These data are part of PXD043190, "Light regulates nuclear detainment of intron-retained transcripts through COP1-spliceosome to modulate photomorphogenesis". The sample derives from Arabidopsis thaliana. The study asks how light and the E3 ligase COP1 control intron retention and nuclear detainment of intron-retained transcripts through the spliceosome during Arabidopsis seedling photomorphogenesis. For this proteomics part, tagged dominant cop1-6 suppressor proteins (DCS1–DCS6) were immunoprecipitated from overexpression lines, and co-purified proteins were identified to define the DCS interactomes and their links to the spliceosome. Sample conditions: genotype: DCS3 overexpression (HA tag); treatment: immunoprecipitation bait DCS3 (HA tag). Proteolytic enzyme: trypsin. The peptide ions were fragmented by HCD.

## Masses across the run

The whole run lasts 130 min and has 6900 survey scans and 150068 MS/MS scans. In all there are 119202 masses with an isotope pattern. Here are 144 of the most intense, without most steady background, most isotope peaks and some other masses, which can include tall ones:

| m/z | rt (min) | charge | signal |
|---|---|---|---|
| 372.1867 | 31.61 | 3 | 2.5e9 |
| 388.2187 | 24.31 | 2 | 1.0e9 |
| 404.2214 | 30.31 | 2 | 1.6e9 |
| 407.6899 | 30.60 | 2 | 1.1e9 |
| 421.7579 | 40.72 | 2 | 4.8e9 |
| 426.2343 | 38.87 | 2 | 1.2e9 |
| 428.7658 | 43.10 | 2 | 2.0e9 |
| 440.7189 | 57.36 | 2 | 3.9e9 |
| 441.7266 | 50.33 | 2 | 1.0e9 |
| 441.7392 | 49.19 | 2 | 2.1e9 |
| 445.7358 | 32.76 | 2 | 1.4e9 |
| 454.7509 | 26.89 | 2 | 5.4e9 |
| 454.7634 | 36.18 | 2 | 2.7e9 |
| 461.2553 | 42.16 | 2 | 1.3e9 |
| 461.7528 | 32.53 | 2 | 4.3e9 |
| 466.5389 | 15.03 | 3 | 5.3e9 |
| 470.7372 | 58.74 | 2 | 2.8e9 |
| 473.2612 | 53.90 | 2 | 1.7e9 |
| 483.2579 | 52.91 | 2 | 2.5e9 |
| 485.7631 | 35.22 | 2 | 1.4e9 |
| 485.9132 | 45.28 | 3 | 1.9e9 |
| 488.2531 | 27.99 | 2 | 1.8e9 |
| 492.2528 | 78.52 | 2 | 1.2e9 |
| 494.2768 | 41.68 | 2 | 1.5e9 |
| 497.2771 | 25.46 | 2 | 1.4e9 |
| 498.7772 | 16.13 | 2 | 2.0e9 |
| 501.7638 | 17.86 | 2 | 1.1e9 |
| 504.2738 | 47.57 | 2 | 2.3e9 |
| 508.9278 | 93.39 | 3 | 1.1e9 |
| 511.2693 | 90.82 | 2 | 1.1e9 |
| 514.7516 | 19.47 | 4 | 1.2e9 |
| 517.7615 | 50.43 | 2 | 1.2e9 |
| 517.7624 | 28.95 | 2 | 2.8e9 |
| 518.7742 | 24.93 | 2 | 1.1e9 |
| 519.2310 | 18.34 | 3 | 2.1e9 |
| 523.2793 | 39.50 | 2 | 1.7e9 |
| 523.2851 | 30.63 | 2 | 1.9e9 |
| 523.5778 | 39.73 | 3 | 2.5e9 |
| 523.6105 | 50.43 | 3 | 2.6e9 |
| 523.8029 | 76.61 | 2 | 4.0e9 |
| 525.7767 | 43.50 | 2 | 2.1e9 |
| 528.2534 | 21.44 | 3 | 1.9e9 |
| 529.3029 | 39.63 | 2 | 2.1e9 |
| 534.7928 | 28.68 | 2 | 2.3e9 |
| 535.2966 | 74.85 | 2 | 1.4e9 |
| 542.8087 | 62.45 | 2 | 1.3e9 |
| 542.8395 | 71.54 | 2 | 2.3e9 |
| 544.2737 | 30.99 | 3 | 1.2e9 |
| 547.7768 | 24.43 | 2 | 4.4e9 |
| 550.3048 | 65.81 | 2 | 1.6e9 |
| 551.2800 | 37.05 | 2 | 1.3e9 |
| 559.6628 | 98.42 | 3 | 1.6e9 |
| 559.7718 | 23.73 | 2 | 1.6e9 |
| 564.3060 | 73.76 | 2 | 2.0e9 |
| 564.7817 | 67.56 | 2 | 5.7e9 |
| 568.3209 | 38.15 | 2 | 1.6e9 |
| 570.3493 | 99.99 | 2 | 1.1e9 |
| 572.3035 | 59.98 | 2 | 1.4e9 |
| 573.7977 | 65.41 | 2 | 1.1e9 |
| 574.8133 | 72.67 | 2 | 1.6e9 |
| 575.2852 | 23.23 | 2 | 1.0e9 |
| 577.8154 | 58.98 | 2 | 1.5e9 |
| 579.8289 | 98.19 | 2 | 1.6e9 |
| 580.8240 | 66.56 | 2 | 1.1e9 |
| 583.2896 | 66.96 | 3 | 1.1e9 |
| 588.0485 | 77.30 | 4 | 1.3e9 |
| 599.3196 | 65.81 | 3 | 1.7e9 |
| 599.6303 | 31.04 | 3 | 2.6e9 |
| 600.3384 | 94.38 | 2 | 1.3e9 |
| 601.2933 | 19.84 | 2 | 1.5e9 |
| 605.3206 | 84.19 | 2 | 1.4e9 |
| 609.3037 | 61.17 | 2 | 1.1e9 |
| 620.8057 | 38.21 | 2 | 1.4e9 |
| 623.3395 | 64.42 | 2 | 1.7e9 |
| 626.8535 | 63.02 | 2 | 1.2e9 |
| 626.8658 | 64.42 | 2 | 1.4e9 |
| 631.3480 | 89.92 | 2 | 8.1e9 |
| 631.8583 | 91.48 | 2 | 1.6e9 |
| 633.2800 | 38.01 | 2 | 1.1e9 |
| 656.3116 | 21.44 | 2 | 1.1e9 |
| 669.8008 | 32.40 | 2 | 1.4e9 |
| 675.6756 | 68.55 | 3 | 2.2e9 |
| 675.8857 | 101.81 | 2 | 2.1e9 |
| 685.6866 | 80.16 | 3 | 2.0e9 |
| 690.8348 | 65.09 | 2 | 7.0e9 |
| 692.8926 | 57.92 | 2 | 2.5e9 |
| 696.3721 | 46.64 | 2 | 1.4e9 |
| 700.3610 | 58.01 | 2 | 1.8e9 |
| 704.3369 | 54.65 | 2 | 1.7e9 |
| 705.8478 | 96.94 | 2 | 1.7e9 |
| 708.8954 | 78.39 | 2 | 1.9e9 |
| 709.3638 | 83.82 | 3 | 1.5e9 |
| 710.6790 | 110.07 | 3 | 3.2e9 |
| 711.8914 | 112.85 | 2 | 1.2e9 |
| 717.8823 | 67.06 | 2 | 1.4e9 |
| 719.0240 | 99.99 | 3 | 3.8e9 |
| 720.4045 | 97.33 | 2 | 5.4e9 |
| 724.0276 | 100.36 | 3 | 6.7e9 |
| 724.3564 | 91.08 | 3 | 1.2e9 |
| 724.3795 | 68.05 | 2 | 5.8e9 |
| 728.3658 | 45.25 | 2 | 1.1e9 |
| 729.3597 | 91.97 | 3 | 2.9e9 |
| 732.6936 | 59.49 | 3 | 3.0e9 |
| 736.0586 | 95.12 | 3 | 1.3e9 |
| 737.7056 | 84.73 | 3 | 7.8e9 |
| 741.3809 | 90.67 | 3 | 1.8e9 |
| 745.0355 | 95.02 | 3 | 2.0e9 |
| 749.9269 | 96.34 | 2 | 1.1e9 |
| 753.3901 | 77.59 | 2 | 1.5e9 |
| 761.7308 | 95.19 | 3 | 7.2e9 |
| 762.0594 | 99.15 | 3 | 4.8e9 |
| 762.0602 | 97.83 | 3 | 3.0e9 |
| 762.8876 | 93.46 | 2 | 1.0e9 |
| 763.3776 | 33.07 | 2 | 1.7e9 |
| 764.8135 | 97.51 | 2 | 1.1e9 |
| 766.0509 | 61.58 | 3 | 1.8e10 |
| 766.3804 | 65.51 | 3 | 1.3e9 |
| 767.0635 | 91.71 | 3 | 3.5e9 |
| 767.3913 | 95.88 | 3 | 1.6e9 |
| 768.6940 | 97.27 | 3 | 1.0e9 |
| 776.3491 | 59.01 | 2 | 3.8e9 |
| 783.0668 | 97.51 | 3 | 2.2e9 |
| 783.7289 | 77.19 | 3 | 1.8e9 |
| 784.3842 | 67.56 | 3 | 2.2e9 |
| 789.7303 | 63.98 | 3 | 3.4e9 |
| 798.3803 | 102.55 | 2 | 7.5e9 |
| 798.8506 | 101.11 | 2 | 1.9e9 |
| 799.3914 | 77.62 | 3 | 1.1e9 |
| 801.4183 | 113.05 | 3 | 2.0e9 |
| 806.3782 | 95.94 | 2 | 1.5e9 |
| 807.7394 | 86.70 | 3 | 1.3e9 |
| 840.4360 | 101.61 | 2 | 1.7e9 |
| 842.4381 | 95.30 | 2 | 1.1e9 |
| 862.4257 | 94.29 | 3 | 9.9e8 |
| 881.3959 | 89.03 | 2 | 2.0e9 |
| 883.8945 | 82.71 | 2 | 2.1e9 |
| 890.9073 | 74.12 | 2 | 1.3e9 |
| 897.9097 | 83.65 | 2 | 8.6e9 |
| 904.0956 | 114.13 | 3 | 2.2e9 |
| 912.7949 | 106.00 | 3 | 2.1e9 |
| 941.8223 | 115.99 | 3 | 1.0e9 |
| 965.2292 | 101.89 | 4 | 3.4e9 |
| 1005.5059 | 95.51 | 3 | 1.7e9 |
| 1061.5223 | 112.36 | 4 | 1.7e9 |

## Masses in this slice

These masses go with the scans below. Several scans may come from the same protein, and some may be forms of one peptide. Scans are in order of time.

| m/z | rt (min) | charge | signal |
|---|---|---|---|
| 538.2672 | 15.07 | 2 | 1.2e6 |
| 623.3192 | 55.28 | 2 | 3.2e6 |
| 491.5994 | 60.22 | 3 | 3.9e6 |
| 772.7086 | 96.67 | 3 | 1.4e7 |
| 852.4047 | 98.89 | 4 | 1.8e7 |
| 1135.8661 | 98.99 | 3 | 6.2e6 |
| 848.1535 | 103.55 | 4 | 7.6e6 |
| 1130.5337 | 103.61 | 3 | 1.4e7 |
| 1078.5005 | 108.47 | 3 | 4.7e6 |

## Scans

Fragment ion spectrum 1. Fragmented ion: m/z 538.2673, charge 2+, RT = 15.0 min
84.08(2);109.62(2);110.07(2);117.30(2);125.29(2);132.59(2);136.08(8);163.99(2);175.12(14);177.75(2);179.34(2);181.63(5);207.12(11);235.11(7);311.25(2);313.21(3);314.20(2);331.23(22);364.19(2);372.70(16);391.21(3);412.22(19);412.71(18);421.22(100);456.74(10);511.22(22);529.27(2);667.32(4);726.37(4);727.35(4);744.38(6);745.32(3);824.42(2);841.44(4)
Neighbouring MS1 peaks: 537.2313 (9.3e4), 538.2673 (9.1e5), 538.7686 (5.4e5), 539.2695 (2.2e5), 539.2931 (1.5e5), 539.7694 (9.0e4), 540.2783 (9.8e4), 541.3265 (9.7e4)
Identified fragments: 136.08 (imm(Y)), 175.12 (y1), 207.12 (a2), 235.11 (b2), 313.21 (y2-H2O), 314.20 (y2-NH3), 331.23 (y2), 364.19 (y6-NH3++), 372.70 (y6++), 412.22 (y7-H2O++), 412.71 (y7-NH3++), 421.22 (y7++), 456.74 (y8++), 511.22 (int(PPNSD)), 529.27 (parent-H2O++), 667.32 (int(PPNSDR)), 726.37 (y6-H2O), 727.35 (y6-NH3), 744.38 (y6), 745.32 (b7), 824.42 (y7-NH3), 841.44 (y7)
Peptide call: YAPPNSDRR, 99%

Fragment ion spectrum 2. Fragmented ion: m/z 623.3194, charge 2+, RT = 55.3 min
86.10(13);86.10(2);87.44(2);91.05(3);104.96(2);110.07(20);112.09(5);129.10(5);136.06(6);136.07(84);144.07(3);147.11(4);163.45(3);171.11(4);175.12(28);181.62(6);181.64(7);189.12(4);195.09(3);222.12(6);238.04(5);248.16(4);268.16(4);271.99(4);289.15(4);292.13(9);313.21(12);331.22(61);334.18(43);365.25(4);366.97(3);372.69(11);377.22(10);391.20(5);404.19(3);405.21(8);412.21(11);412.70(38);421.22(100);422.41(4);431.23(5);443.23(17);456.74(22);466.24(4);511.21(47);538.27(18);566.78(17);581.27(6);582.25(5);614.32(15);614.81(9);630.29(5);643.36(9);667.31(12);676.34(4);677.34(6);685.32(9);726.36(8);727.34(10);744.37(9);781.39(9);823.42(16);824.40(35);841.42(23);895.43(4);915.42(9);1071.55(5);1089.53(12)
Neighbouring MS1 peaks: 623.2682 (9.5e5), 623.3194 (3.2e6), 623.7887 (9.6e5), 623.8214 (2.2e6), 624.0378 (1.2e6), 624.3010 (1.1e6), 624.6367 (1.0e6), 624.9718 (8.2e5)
Compared with scan 1, this peptide measures about 170.10 Da heavier. The peaks in common include scan 1's y1, y2, y6, y6++, y7, y7++ and y8++. Shifted by that mass: scan 1's b2 to 405.21 (b4 here), b7 to 915.42 (b9 here).
Identified fragments: 86.10 (imm(L/I)), 112.09 (imm(R-NH3)), 136.07 (imm(Y)), 171.11 (b2), 175.12 (y1), 292.13 (int(GYA)), 313.21 (y2-H2O), 331.22 (y2), 334.18 (b3), 372.69 (y6++), 377.22 (a4), 405.21 (b4), 412.21 (y7-H2O++), 412.70 (y7-NH3++), 421.22 (y7++), 456.74 (y8++), 511.21 (int(PPNSD)), 538.27 (y9++), 566.78 (y10++), 614.32 (parent-H2O++), 614.81 (parent-NH3++), 630.29 (y5-NH3), 667.31 (int(PPNSDR)), 726.36 (y6-H2O), 727.34 (y6-NH3), 744.37 (y6), 823.42 (y7-H2O), 824.40 (y7-NH3), 841.42 (y7), 895.43 (y8-NH3), 915.42 (b9)
Peptide call: LGYAPPNSDRR, 99%

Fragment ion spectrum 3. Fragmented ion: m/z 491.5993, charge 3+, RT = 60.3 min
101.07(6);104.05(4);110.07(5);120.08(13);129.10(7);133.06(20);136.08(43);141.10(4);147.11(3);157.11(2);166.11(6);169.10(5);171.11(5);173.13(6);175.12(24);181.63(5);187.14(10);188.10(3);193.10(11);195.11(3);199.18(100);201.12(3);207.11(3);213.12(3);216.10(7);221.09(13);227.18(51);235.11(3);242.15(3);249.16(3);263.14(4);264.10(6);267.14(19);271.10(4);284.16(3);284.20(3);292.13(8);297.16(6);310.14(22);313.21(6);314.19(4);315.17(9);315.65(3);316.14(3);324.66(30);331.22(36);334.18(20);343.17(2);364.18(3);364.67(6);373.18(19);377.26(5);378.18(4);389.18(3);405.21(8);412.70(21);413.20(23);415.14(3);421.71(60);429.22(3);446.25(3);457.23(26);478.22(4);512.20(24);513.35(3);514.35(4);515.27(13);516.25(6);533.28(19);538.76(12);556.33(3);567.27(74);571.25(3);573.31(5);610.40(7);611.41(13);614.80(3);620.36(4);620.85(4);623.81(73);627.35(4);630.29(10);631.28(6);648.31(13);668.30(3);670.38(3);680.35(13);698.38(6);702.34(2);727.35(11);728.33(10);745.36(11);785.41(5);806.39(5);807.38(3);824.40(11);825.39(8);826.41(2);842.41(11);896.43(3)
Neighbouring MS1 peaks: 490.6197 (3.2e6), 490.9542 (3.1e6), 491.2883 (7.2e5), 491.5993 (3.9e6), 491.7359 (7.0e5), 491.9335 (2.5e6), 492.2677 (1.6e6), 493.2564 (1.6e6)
Compared with scan 2, the neutral mass is about 227.15 Da heavier. Recurring here: that scan's y1 and y2. Moved by the same mass, divided by the ion's charge: scan 2's y10++ to 680.35 (y12++ here).
Identified fragments: 136.08 (imm(Y)), 141.10 (int(AP-CO)), 157.11 (y1-H2O), 166.11 (y2++), 169.10 (int(AP)), 171.11 (int(LG)), 175.12 (y1), 193.10 (int(GY-CO)), 195.11 (int(PP)), 199.18 (a2), 207.11 (int(YA-CO)), 221.09 (int(GY)), 227.18 (b2), 235.11 (int(YA)), 267.14 (y4++), 284.20 (int(LLG)), 292.13 (int(GYA)), 310.14 (int(PPN(deam))), 313.21 (y2-H2O), 314.19 (y2-NH3), 315.65 (y5-H2O++), 316.14 (y5-NH3++), 324.66 (y5++), 331.22 (y2), 334.18 (int(LGY)), 364.67 (y6-NH3++), 373.18 (y6++), 389.18 (int(GYAP)), 405.21 (int(LGYA)), 412.70 (y7-H2O++), 413.20 (y7-NH3++), 415.14 (int(PN(deam)SD)), 421.71 (y7++), 429.22 (y3-NH3), 446.25 (y3), 457.23 (y8++), 512.20 (int(PPN(deam)SD)), 515.27 (y4-H2O), 516.25 (y4-NH3), 533.28 (y4), 538.76 (y9++), 567.27 (y10++), 614.80 (y11-H2O++), 623.81 (y11++), 630.29 (y5-H2O), 631.28 (y5-NH3), 648.31 (y5), 668.30 (int(PPN(deam)SDR)), 680.35 (y12++), 727.35 (y6-H2O), 728.33 (y6-NH3), 745.36 (y6), 824.40 (y7-H2O), 825.39 (y7-NH3), 842.41 (y7), 896.43 (y8-NH3)
Peptide call: LLLGYAPPN(deam)SDRR, 99%

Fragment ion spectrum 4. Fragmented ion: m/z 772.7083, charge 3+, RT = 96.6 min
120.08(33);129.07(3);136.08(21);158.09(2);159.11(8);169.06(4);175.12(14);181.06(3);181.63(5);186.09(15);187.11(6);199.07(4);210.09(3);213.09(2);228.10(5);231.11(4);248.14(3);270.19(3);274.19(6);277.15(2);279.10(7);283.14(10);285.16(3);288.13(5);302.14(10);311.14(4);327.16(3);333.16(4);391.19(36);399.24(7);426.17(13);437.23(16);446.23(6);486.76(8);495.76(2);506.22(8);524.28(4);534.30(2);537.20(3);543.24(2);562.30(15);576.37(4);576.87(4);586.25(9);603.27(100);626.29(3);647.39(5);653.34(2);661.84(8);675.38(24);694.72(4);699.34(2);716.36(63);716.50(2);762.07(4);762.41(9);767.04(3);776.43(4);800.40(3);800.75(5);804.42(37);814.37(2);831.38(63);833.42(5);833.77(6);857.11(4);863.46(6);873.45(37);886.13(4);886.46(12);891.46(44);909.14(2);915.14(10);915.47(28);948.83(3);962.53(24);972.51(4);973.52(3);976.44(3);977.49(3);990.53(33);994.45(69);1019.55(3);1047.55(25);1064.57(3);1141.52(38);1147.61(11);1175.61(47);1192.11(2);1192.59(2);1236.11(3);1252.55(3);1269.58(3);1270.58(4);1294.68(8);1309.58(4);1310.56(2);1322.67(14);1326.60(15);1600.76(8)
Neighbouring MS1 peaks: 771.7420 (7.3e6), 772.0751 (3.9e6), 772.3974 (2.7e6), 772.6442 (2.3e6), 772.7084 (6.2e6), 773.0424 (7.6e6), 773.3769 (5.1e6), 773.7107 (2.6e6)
Identified fragments: 120.08 (imm(F)), 136.08 (imm(Y)), 158.09 (y1-NH3), 159.11 (int(SV-CO)), 175.12 (y1), 186.09 (int(GQ)), 187.11 (int(SV)), 213.09 (int(PD)), 270.19 (b2), 277.15 (int(YL)), 279.10 (int(YD)), 283.14 (int(FY-CO)), 285.16 (int(VGQ)), 302.14 (y5++), 311.14 (int(FY)), 333.16 (int(GQF)), 391.19 (y3), 399.24 (b3), 426.17 (int(FYD)), 437.23 (b7-H2O++), 446.23 (b7++), 486.76 (b8-H2O++), 506.22 (y4), 524.28 (b9++), 534.30 (a4), 562.30 (b4), 586.25 (y5-NH3), 603.27 (y5), 626.29 (y10-H2O++), 647.39 (a5), 661.84 (b11++), 675.38 (b5), 699.34 (y6-NH3), 716.36 (y6), 776.43 (a6), 804.42 (b6), 831.38 (y7), 863.46 (a7), 873.45 (b7-H2O), 891.46 (b7), 962.53 (a8), 972.51 (b8-H2O), 976.44 (y8-H2O), 990.53 (b8), 994.45 (y8), 1019.55 (a9), 1047.55 (b9), 1141.52 (y9), 1147.61 (a10), 1175.61 (b10), 1252.55 (y10-NH3), 1269.58 (y10), 1270.58 (y10 isotope), 1294.68 (a11), 1309.58 (y11-NH3), 1322.67 (b11), 1326.60 (y11), 1600.76 (b13)
Peptide call: RLEYLESVGQFYDLPDSER, 99%

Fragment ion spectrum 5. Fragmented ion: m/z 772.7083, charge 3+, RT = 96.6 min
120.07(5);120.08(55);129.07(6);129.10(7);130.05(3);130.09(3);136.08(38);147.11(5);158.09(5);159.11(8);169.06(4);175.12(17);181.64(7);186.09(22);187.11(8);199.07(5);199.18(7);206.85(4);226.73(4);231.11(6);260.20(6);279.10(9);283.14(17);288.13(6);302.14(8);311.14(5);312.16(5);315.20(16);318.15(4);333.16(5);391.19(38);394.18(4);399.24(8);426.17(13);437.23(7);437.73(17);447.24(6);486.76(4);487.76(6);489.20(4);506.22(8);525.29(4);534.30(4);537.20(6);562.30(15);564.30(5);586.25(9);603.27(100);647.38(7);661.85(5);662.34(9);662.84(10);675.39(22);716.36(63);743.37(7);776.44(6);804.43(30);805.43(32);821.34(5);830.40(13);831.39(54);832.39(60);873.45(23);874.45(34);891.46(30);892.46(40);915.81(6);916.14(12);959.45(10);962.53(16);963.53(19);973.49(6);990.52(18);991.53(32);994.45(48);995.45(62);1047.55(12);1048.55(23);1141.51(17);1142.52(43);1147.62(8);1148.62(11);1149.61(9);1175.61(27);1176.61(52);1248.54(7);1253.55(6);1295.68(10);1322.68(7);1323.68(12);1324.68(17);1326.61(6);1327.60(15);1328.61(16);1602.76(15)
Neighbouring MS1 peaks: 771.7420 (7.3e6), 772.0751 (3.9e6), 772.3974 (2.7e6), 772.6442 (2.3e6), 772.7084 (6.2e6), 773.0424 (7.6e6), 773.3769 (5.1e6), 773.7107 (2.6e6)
The same precursor as scan 4 and at about the same time. Shared peaks include scan 4's y4, y5, y5++, y6, y7, y8, y9 and y11.
Identified fragments: 120.08 (imm(F)), 136.08 (imm(Y)), 158.09 (y1-NH3), 159.11 (int(SV-CO)), 175.12 (y1), 186.09 (int(GQ)), 187.11 (int(SV)), 279.10 (int(YD)), 283.14 (int(FY-CO)), 302.14 (y5++), 311.14 (int(FY)), 333.16 (int(GQF)), 391.19 (y3), 399.24 (b3), 426.17 (int(FYD)), 437.23 (b7-H2O++), 486.76 (b8-H2O++), 506.22 (y4), 534.30 (a4), 562.30 (b4), 586.25 (y5-NH3), 603.27 (y5), 647.38 (a5), 661.85 (b11++), 675.39 (b5), 716.36 (y6), 743.37 (b12++), 804.43 (b6), 831.39 (y7), 873.45 (b7-H2O), 891.46 (b7), 959.45 (y16++), 962.53 (a8), 963.53 (a8 isotope), 973.49 (b8-NH3), 990.52 (b8), 994.45 (y8), 1047.55 (b9), 1141.51 (y9), 1147.62 (a10), 1148.62 (a10 isotope), 1175.61 (b10), 1322.68 (b11), 1326.61 (y11)
Peptide call: RLEYLESVGQFYDLPDSER, 99%

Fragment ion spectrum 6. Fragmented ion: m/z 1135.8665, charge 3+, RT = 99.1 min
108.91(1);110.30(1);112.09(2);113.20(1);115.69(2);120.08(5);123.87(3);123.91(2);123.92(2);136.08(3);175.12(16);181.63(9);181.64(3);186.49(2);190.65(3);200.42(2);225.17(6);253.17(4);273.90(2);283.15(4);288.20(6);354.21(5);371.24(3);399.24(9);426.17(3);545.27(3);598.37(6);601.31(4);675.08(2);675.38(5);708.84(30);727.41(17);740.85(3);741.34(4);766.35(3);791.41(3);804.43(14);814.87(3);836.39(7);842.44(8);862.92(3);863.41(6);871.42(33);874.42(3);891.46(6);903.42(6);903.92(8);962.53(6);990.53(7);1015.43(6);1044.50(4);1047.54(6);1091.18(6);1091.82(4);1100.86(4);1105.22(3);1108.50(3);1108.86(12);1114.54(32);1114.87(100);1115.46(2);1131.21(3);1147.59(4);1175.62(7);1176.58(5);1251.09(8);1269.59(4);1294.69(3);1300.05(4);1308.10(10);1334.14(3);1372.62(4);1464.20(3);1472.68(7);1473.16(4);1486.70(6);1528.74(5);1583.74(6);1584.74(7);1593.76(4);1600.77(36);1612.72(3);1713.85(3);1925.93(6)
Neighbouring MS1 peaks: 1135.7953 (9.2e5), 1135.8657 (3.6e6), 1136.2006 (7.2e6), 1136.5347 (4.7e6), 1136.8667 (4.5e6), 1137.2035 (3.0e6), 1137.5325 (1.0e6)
Against scan 4, the neutral mass is about 1089.47 Da heavier. Recurring here: scan 4's b5, b6, b7, b8, b9, b10, b13 and y1.
Identified fragments: 112.09 (imm(R-NH3)), 120.08 (imm(F)), 136.08 (imm(Y)), 175.12 (y1), 253.17 (b2-NH3), 288.20 (y2), 371.24 (a3), 399.24 (b3), 426.17 (int(FYD)), 545.27 (b4-NH3), 598.37 (y5-CH4SO), 675.38 (b5), 708.84 (y12-CH4SO++), 727.41 (y6-CH4SO), 740.85 (y12++), 741.34 (y12++ isotope), 791.41 (y6), 804.43 (b6), 842.44 (y7-CH4SO), 871.42 (y15-CH4SO++), 874.42 (b7-NH3), 891.46 (b7), 903.42 (y15++), 903.92 (y15++ isotope), 962.53 (a8), 990.53 (b8), 1044.50 (y9-CH4SO), 1047.54 (b9), 1108.50 (y9), 1114.54 (parent-CH4SO+++), 1114.87 (parent-CH4SO+++ isotope), 1175.62 (b10), 1308.10 (b22++), 1372.62 (b23++), 1583.74 (b13-NH3), 1584.74 (b13-NH3 isotope), 1600.77 (b13), 1713.85 (b14), 1925.93 (b16)
Peptide call: RLEYLESVGQFYDLPDSERSDDEINM(ox)LR, 99%

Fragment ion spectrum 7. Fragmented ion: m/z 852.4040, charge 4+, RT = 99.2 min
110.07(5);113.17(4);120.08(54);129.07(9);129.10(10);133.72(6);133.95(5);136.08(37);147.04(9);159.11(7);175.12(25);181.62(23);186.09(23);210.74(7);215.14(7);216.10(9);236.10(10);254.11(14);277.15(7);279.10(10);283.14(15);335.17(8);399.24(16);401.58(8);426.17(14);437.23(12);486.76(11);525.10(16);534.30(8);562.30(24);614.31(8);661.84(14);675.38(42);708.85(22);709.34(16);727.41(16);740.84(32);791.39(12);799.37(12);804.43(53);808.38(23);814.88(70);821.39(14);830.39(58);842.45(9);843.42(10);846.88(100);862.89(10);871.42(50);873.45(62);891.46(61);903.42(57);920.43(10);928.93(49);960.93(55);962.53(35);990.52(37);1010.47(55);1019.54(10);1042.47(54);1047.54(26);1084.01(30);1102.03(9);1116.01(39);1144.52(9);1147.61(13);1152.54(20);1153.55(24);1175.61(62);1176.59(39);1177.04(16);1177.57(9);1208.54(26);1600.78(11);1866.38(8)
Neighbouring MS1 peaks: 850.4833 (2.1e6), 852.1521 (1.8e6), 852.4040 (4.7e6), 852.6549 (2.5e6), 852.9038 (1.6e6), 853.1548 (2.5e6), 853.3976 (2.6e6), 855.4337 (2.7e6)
Identified fragments: 120.08 (imm(F)), 136.08 (imm(Y)), 175.12 (y1), 186.09 (int(GQ)), 277.15 (int(YL)), 279.10 (int(YD)), 399.24 (b3), 426.17 (int(FYD)), 437.23 (b7-H2O++), 486.76 (b8-H2O++), 562.30 (b4), 661.84 (b11++), 675.38 (b5), 727.41 (y6-CH4SO), 740.84 (y12++), 804.43 (b6), 814.88 (y14-CH4SO++), 846.88 (y14++), 871.42 (y15-CH4SO++), 873.45 (b7-H2O), 891.46 (b7), 903.42 (y15++), 928.93 (y16-CH4SO++), 960.93 (y16++), 962.53 (a8), 990.52 (b8), 1010.47 (y17-CH4SO++), 1042.47 (y17++), 1047.54 (b9), 1084.01 (y18-CH4SO++), 1116.01 (y18++), 1147.61 (a10), 1175.61 (b10), 1208.54 (y20++), 1600.78 (b13)
Peptide call: RLEYLESVGQFYDLPDSERSDDEINM(ox)LR as its M+1 isotope, 99%

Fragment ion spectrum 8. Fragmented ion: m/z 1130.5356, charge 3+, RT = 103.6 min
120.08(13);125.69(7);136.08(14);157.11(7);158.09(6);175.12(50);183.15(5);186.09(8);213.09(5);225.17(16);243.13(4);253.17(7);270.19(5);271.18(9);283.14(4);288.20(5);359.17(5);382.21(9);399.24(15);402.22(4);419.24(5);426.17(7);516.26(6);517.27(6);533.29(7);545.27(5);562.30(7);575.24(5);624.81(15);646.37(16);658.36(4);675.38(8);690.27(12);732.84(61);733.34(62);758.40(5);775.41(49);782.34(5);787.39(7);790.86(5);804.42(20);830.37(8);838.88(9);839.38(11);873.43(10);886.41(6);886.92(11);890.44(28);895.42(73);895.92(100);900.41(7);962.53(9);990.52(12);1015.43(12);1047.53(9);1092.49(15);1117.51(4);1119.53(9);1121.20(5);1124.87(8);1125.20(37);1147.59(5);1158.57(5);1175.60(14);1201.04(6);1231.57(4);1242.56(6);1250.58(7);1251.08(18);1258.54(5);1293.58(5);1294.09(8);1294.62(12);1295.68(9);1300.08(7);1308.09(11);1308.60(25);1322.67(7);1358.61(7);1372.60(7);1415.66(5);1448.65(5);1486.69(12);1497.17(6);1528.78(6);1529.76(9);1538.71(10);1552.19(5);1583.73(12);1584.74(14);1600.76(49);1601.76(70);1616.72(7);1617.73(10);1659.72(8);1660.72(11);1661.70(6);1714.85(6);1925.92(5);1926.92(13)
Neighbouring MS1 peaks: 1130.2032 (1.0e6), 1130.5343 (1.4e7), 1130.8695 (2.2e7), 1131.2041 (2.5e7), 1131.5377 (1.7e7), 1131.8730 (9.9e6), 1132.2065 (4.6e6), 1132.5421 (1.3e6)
Compared with scan 6, this peptide measures about 15.99 Da lighter. The peaks in common include scan 6's b8, b9, b10, b13, b16, b22++, y1 and y2. Moved by the same mass, divided by the ion's charge: scan 6's y6 to 775.41, y9 to 1092.49, y12++ to 732.84, y15++ to 895.42.
Identified fragments: 120.08 (imm(F)), 136.08 (imm(Y)), 157.11 (y1-H2O), 158.09 (y1-NH3), 175.12 (y1), 186.09 (int(GQ)), 213.09 (int(PD)), 243.13 (int(LE)), 253.17 (b2-NH3), 270.19 (b2), 271.18 (y2-NH3), 288.20 (y2), 359.17 (int(INM)), 382.21 (b3-NH3), 399.24 (b3), 402.22 (y3-NH3), 419.24 (y3), 426.17 (int(FYD)), 516.26 (y4-NH3), 533.29 (y4), 545.27 (b4-NH3), 562.30 (b4), 624.81 (y10++), 646.37 (y5), 658.36 (b5-NH3), 675.38 (b5), 732.84 (y12++), 733.34 (y12++ isotope), 775.41 (y6), 787.39 (b6-NH3), 804.42 (b6), 830.37 (y14-NH3++), 838.88 (y14++), 839.38 (y14++ isotope), 873.43 (b7-H2O), 886.41 (y15-H2O++), 886.92 (y15-NH3++), 890.44 (y7), 895.42 (y15++), 895.92 (y15++ isotope), 962.53 (a8), 990.52 (b8), 1047.53 (b9), 1092.49 (y9), 1124.87 (parent-NH3+++), 1158.57 (b10-NH3), 1175.60 (b10), 1231.57 (y10-NH3), 1250.58 (b21++), 1251.08 (b21++ isotope), 1293.58 (y22++), 1294.09 (y22++ isotope), 1308.09 (b22++), 1308.60 (b22++ isotope), 1322.67 (b11), 1552.19 (y26-NH3++), 1583.73 (b13-NH3), 1584.74 (b13-NH3 isotope), 1600.76 (b13), 1601.76 (b13 isotope), 1659.72 (y14-NH3), 1660.72 (y14-NH3 isotope), 1925.92 (b16)
Peptide call: RLEYLESVGQFYDLPDSERSDDEINMLR, 99%

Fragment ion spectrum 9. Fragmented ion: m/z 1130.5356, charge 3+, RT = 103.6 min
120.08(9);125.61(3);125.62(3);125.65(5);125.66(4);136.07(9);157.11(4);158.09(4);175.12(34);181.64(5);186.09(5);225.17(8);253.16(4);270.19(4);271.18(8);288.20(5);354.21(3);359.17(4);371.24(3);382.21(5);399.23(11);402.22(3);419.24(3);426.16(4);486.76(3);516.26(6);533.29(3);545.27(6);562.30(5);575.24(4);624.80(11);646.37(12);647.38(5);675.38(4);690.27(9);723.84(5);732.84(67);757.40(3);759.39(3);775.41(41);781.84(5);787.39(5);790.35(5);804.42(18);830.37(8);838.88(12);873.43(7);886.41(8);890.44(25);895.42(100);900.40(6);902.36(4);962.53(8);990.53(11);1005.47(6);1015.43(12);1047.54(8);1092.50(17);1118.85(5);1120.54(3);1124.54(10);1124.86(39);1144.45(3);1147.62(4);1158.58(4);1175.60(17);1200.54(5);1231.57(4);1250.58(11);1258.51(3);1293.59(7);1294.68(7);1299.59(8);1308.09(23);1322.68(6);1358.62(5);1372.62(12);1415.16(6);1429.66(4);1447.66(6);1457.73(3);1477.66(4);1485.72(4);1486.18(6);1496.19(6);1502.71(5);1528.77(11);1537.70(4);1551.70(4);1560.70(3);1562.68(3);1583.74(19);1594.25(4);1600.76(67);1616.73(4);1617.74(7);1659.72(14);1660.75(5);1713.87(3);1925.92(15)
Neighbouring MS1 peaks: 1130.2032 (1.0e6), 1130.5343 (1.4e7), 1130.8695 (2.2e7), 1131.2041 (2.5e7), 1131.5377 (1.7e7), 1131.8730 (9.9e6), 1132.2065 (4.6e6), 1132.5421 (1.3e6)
Same precursor as scan 8 and at about the same time. Shared peaks include that scan's y6, y7, y9, y10++, y12++, y14++, y15++ and y22++.
Identified fragments: 120.08 (imm(F)), 136.07 (imm(Y)), 157.11 (y1-H2O), 158.09 (y1-NH3), 175.12 (y1), 186.09 (int(GQ)), 253.16 (b2-NH3), 270.19 (b2), 271.18 (y2-NH3), 288.20 (y2), 359.17 (int(INM)), 371.24 (a3), 382.21 (b3-NH3), 399.23 (b3), 402.22 (y3-NH3), 419.24 (y3), 426.16 (int(FYD)), 486.76 (b8-H2O++), 516.26 (y4-NH3), 533.29 (y4), 545.27 (b4-NH3), 562.30 (b4), 624.80 (y10++), 646.37 (y5), 647.38 (a5), 675.38 (b5), 723.84 (y12-H2O++), 732.84 (y12++), 757.40 (y6-H2O), 775.41 (y6), 781.84 (y13-NH3++), 787.39 (b6-NH3), 790.35 (y13++), 804.42 (b6), 830.37 (y14-NH3++), 838.88 (y14++), 886.41 (y15-H2O++), 890.44 (y7), 895.42 (y15++), 962.53 (a8), 990.53 (b8), 1005.47 (y8), 1047.54 (b9), 1092.50 (y9), 1124.54 (parent-H2O+++), 1124.86 (parent-NH3+++), 1158.58 (b10-NH3), 1175.60 (b10), 1200.54 (y20++), 1231.57 (y10-NH3), 1250.58 (b21++), 1293.59 (y22++), 1294.68 (a11), 1299.59 (b22-NH3++), 1308.09 (b22++), 1322.68 (b11), 1372.62 (b23++), 1447.66 (y12-NH3), 1457.73 (a12), 1477.66 (b25-NH3++), 1485.72 (b12), 1486.18 (b25++), 1496.19 (y25++), 1551.70 (b26++), 1560.70 (y26++), 1562.68 (y13-NH3), 1583.74 (b13-NH3), 1600.76 (b13), 1659.72 (y14-NH3), 1925.92 (b16)
Peptide call: RLEYLESVGQFYDLPDSERSDDEINMLR, 99%

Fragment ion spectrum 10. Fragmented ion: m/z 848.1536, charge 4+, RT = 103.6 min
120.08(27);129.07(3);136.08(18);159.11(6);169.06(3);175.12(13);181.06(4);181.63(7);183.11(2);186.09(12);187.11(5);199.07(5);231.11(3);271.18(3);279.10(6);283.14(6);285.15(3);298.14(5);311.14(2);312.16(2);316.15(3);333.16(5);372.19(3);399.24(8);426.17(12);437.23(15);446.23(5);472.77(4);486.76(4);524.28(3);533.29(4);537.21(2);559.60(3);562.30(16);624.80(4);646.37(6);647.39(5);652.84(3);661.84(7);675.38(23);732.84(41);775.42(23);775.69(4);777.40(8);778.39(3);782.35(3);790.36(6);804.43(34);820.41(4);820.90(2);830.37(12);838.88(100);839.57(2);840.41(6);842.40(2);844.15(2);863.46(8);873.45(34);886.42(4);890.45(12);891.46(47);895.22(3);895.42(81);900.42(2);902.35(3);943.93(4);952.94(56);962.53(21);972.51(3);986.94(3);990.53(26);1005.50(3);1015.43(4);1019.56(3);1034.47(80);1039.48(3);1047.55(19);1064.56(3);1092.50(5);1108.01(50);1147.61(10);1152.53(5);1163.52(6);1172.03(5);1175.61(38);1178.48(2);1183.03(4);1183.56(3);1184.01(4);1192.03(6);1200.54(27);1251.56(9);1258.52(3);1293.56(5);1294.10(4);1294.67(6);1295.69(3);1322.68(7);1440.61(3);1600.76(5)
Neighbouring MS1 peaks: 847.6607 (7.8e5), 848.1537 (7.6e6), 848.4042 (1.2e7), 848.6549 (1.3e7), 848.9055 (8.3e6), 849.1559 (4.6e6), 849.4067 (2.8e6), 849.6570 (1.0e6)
Same neutral mass as scan 8, at another charge and at about the same time. The peaks in common include that scan's y5, y6, y7, y9, y10++, y12++, y14++ and y15++.
Identified fragments: 120.08 (imm(F)), 136.08 (imm(Y)), 159.11 (int(SV-CO)), 175.12 (y1), 186.09 (int(GQ)), 187.11 (int(SV)), 271.18 (y2-NH3), 279.10 (int(YD)), 283.14 (int(FY-CO)), 285.15 (int(VGQ)), 298.14 (int(ESV-H2O)), 311.14 (int(FY)), 316.15 (int(ESV)), 333.16 (int(GQF)), 372.19 (int(SVGQ)), 399.24 (b3), 426.17 (int(FYD)), 437.23 (b7-H2O++), 446.23 (b7++), 486.76 (b8-H2O++), 524.28 (b9++), 533.29 (y4), 559.60 (y14+++), 562.30 (b4), 624.80 (y10++), 646.37 (y5), 647.39 (a5), 661.84 (b11++), 675.38 (b5), 732.84 (y12++), 775.42 (y6), 790.36 (y13++), 804.43 (b6), 830.37 (y14-NH3++), 838.88 (y14++), 863.46 (a7), 873.45 (b7-H2O), 886.42 (y15-H2O++), 890.45 (y7), 891.46 (b7), 895.42 (y15++), 943.93 (y16-H2O++), 952.94 (y16++), 962.53 (a8), 990.53 (b8), 1019.56 (a9), 1034.47 (y17++), 1047.55 (b9), 1092.50 (y9), 1108.01 (y18++), 1147.61 (a10), 1163.52 (y19-NH3++), 1172.03 (y19++), 1175.61 (b10), 1192.03 (y20-NH3++), 1200.54 (y20++), 1322.68 (b11), 1600.76 (b13)
Peptide call: RLEYLESVGQFYDLPDSERSDDEINMLR, 99%

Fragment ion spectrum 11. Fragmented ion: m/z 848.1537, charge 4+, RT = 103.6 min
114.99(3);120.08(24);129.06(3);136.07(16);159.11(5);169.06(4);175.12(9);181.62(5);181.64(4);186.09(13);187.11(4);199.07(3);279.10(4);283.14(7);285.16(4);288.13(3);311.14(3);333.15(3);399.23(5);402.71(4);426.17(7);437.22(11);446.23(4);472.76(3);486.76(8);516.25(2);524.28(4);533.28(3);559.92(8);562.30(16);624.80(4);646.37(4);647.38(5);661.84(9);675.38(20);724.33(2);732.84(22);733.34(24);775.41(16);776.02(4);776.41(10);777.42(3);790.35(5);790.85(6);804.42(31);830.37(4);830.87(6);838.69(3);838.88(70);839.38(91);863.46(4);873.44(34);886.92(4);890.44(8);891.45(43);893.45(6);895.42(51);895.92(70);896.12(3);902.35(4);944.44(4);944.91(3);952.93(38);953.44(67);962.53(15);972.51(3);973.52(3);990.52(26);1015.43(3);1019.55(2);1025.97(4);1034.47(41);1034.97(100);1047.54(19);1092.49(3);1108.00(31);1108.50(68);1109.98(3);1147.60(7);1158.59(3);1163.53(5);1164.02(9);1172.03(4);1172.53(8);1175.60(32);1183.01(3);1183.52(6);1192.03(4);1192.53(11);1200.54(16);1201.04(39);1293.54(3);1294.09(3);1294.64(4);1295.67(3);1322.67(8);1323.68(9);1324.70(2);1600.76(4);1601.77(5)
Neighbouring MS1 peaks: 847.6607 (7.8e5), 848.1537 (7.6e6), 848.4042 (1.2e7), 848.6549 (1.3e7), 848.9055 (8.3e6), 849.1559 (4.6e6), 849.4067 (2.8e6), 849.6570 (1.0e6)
Same precursor as scan 10 and at about the same time. Recurring here: scan 10's y13++, y14++, y15++, y16++, y17++, y18++, y19++ and y20++.
Identified fragments: 120.08 (imm(F)), 136.07 (imm(Y)), 159.11 (int(SV-CO)), 175.12 (y1), 186.09 (int(GQ)), 187.11 (int(SV)), 279.10 (int(YD)), 283.14 (int(FY-CO)), 285.16 (int(VGQ)), 311.14 (int(FY)), 333.15 (int(GQF)), 399.23 (b3), 402.71 (b6++), 426.17 (int(FYD)), 437.22 (b7-H2O++), 446.23 (b7++), 486.76 (b8-H2O++), 516.25 (y4-NH3), 524.28 (b9++), 533.28 (y4), 562.30 (b4), 624.80 (y10++), 646.37 (y5), 647.38 (a5), 661.84 (b11++), 675.38 (b5), 732.84 (y12++), 733.34 (y12++ isotope), 775.41 (y6), 790.35 (y13++), 790.85 (y13++ isotope), 804.42 (b6), 838.88 (y14++), 839.38 (y14++ isotope), 863.46 (a7), 873.44 (b7-H2O), 890.44 (y7), 891.45 (b7), 895.42 (y15++), 895.92 (y15++ isotope), 952.93 (y16++), 953.44 (y16++ isotope), 962.53 (a8), 972.51 (b8-H2O), 990.52 (b8), 1019.55 (a9), 1034.47 (y17++), 1047.54 (b9), 1092.49 (y9), 1108.00 (y18++), 1108.50 (y18++ isotope), 1147.60 (a10), 1158.59 (b10-NH3), 1172.03 (y19++), 1172.53 (y19++ isotope), 1175.60 (b10), 1192.03 (y20-NH3++), 1200.54 (y20++), 1201.04 (y20++ isotope), 1322.67 (b11), 1323.68 (b11 isotope), 1600.76 (b13), 1601.77 (b13 isotope)
Peptide call: RLEYLESVGQFYDLPDSERSDDEINMLR, 99%

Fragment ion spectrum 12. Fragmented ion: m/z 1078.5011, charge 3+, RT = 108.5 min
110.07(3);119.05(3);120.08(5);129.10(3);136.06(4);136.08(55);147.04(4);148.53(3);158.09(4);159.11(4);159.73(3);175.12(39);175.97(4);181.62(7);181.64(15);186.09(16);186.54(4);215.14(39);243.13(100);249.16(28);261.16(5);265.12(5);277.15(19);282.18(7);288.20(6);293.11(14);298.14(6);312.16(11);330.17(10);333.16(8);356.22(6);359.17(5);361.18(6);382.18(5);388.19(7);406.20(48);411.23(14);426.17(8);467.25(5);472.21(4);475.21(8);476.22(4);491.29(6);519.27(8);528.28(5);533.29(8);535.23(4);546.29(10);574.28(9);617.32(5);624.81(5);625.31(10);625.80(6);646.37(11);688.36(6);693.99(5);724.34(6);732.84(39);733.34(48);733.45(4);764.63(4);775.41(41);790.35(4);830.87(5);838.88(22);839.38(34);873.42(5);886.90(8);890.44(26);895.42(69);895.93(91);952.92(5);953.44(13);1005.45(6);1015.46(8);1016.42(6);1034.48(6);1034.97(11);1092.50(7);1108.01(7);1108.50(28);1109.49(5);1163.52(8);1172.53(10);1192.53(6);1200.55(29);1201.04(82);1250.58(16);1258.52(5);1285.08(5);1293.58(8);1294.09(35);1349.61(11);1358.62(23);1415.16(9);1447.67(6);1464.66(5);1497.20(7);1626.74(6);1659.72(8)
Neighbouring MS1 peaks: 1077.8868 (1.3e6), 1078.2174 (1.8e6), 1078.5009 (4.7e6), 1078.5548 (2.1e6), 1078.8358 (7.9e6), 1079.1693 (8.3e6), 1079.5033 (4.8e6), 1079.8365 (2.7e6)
Against scan 8, the neutral mass is about 156.10 Da lighter. Shared peaks include that scan's y6, y7, y9, y10++, y12++, y14++, y15++ and y22++. Shifted by that mass, divided by the ion's charge: scan 8's b3 to 243.13 (b2 here), b4 to 406.20 (b3 here), b5 to 519.27 (b4 here), b21++ to 1172.53 (b20++ here).
Identified fragments: 120.08 (imm(F)), 136.08 (imm(Y)), 158.09 (y1-NH3), 175.12 (y1), 186.09 (int(GQ)), 215.14 (a2), 243.13 (b2), 249.16 (int(YL-CO)), 265.12 (int(EY-CO)), 277.15 (int(YL)), 288.20 (y2), 293.11 (int(EY)), 312.16 (int(LES-H2O)), 330.17 (int(LES)), 333.16 (int(GQF)), 359.17 (int(INM)), 388.19 (b3-H2O), 406.20 (b3), 426.17 (int(FYD)), 491.29 (a4), 519.27 (b4), 533.29 (y4), 624.81 (y10++), 646.37 (y5), 724.34 (y12-NH3++), 732.84 (y12++), 733.34 (y12++ isotope), 775.41 (y6), 790.35 (y13++), 838.88 (y14++), 839.38 (y14++ isotope), 873.42 (b8-H2O), 886.90 (y15-NH3++), 890.44 (y7), 895.42 (y15++), 895.93 (y15++ isotope), 952.92 (y16++), 1005.45 (y8), 1034.48 (y17++), 1092.50 (y9), 1108.01 (y18++), 1163.52 (b20-H2O++), 1172.53 (b20++), 1200.55 (y20++), 1285.08 (y22-NH3++), 1293.58 (y22++), 1349.61 (y23-NH3++), 1447.67 (y12-NH3), 1464.66 (y12), 1659.72 (y14-NH3)
Peptide call: LEYLESVGQFYDLPDSERSDDEINMLR, 99%

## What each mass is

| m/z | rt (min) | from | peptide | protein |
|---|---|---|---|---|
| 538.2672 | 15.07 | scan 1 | YAPPNSDRR | hypothetical protein (A0A178VNP5) |
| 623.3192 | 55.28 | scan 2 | LGYAPPNSDRR | hypothetical protein (A0A178VNP5) |
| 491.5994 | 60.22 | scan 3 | LLLGYAPPN(deam)SDRR | hypothetical protein (A0A178VNP5) |
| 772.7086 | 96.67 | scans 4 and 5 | RLEYLESVGQFYDLPDSER | hypothetical protein (A0A178VNP5) |
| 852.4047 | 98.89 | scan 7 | RLEYLESVGQFYDLPDSERSDDEINM(ox)LR as its M+1 isotope | hypothetical protein (A0A178VNP5) |
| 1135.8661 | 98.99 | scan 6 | RLEYLESVGQFYDLPDSERSDDEINM(ox)LR | hypothetical protein (A0A178VNP5) |
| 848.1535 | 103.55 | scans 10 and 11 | RLEYLESVGQFYDLPDSERSDDEINMLR | hypothetical protein (A0A178VNP5) |
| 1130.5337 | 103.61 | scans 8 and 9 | RLEYLESVGQFYDLPDSERSDDEINMLR | hypothetical protein (A0A178VNP5) |
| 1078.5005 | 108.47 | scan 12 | LEYLESVGQFYDLPDSERSDDEINMLR | hypothetical protein (A0A178VNP5) |

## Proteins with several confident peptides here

- Scans 1, 2, 3, 4, 5, 6, 7, 8, 9, 10, 11 and 12: 6 peptides of hypothetical protein (At2g30710, A0A178VNP5). These scans cover residues 155-167 and 175-202 of its 440 residues.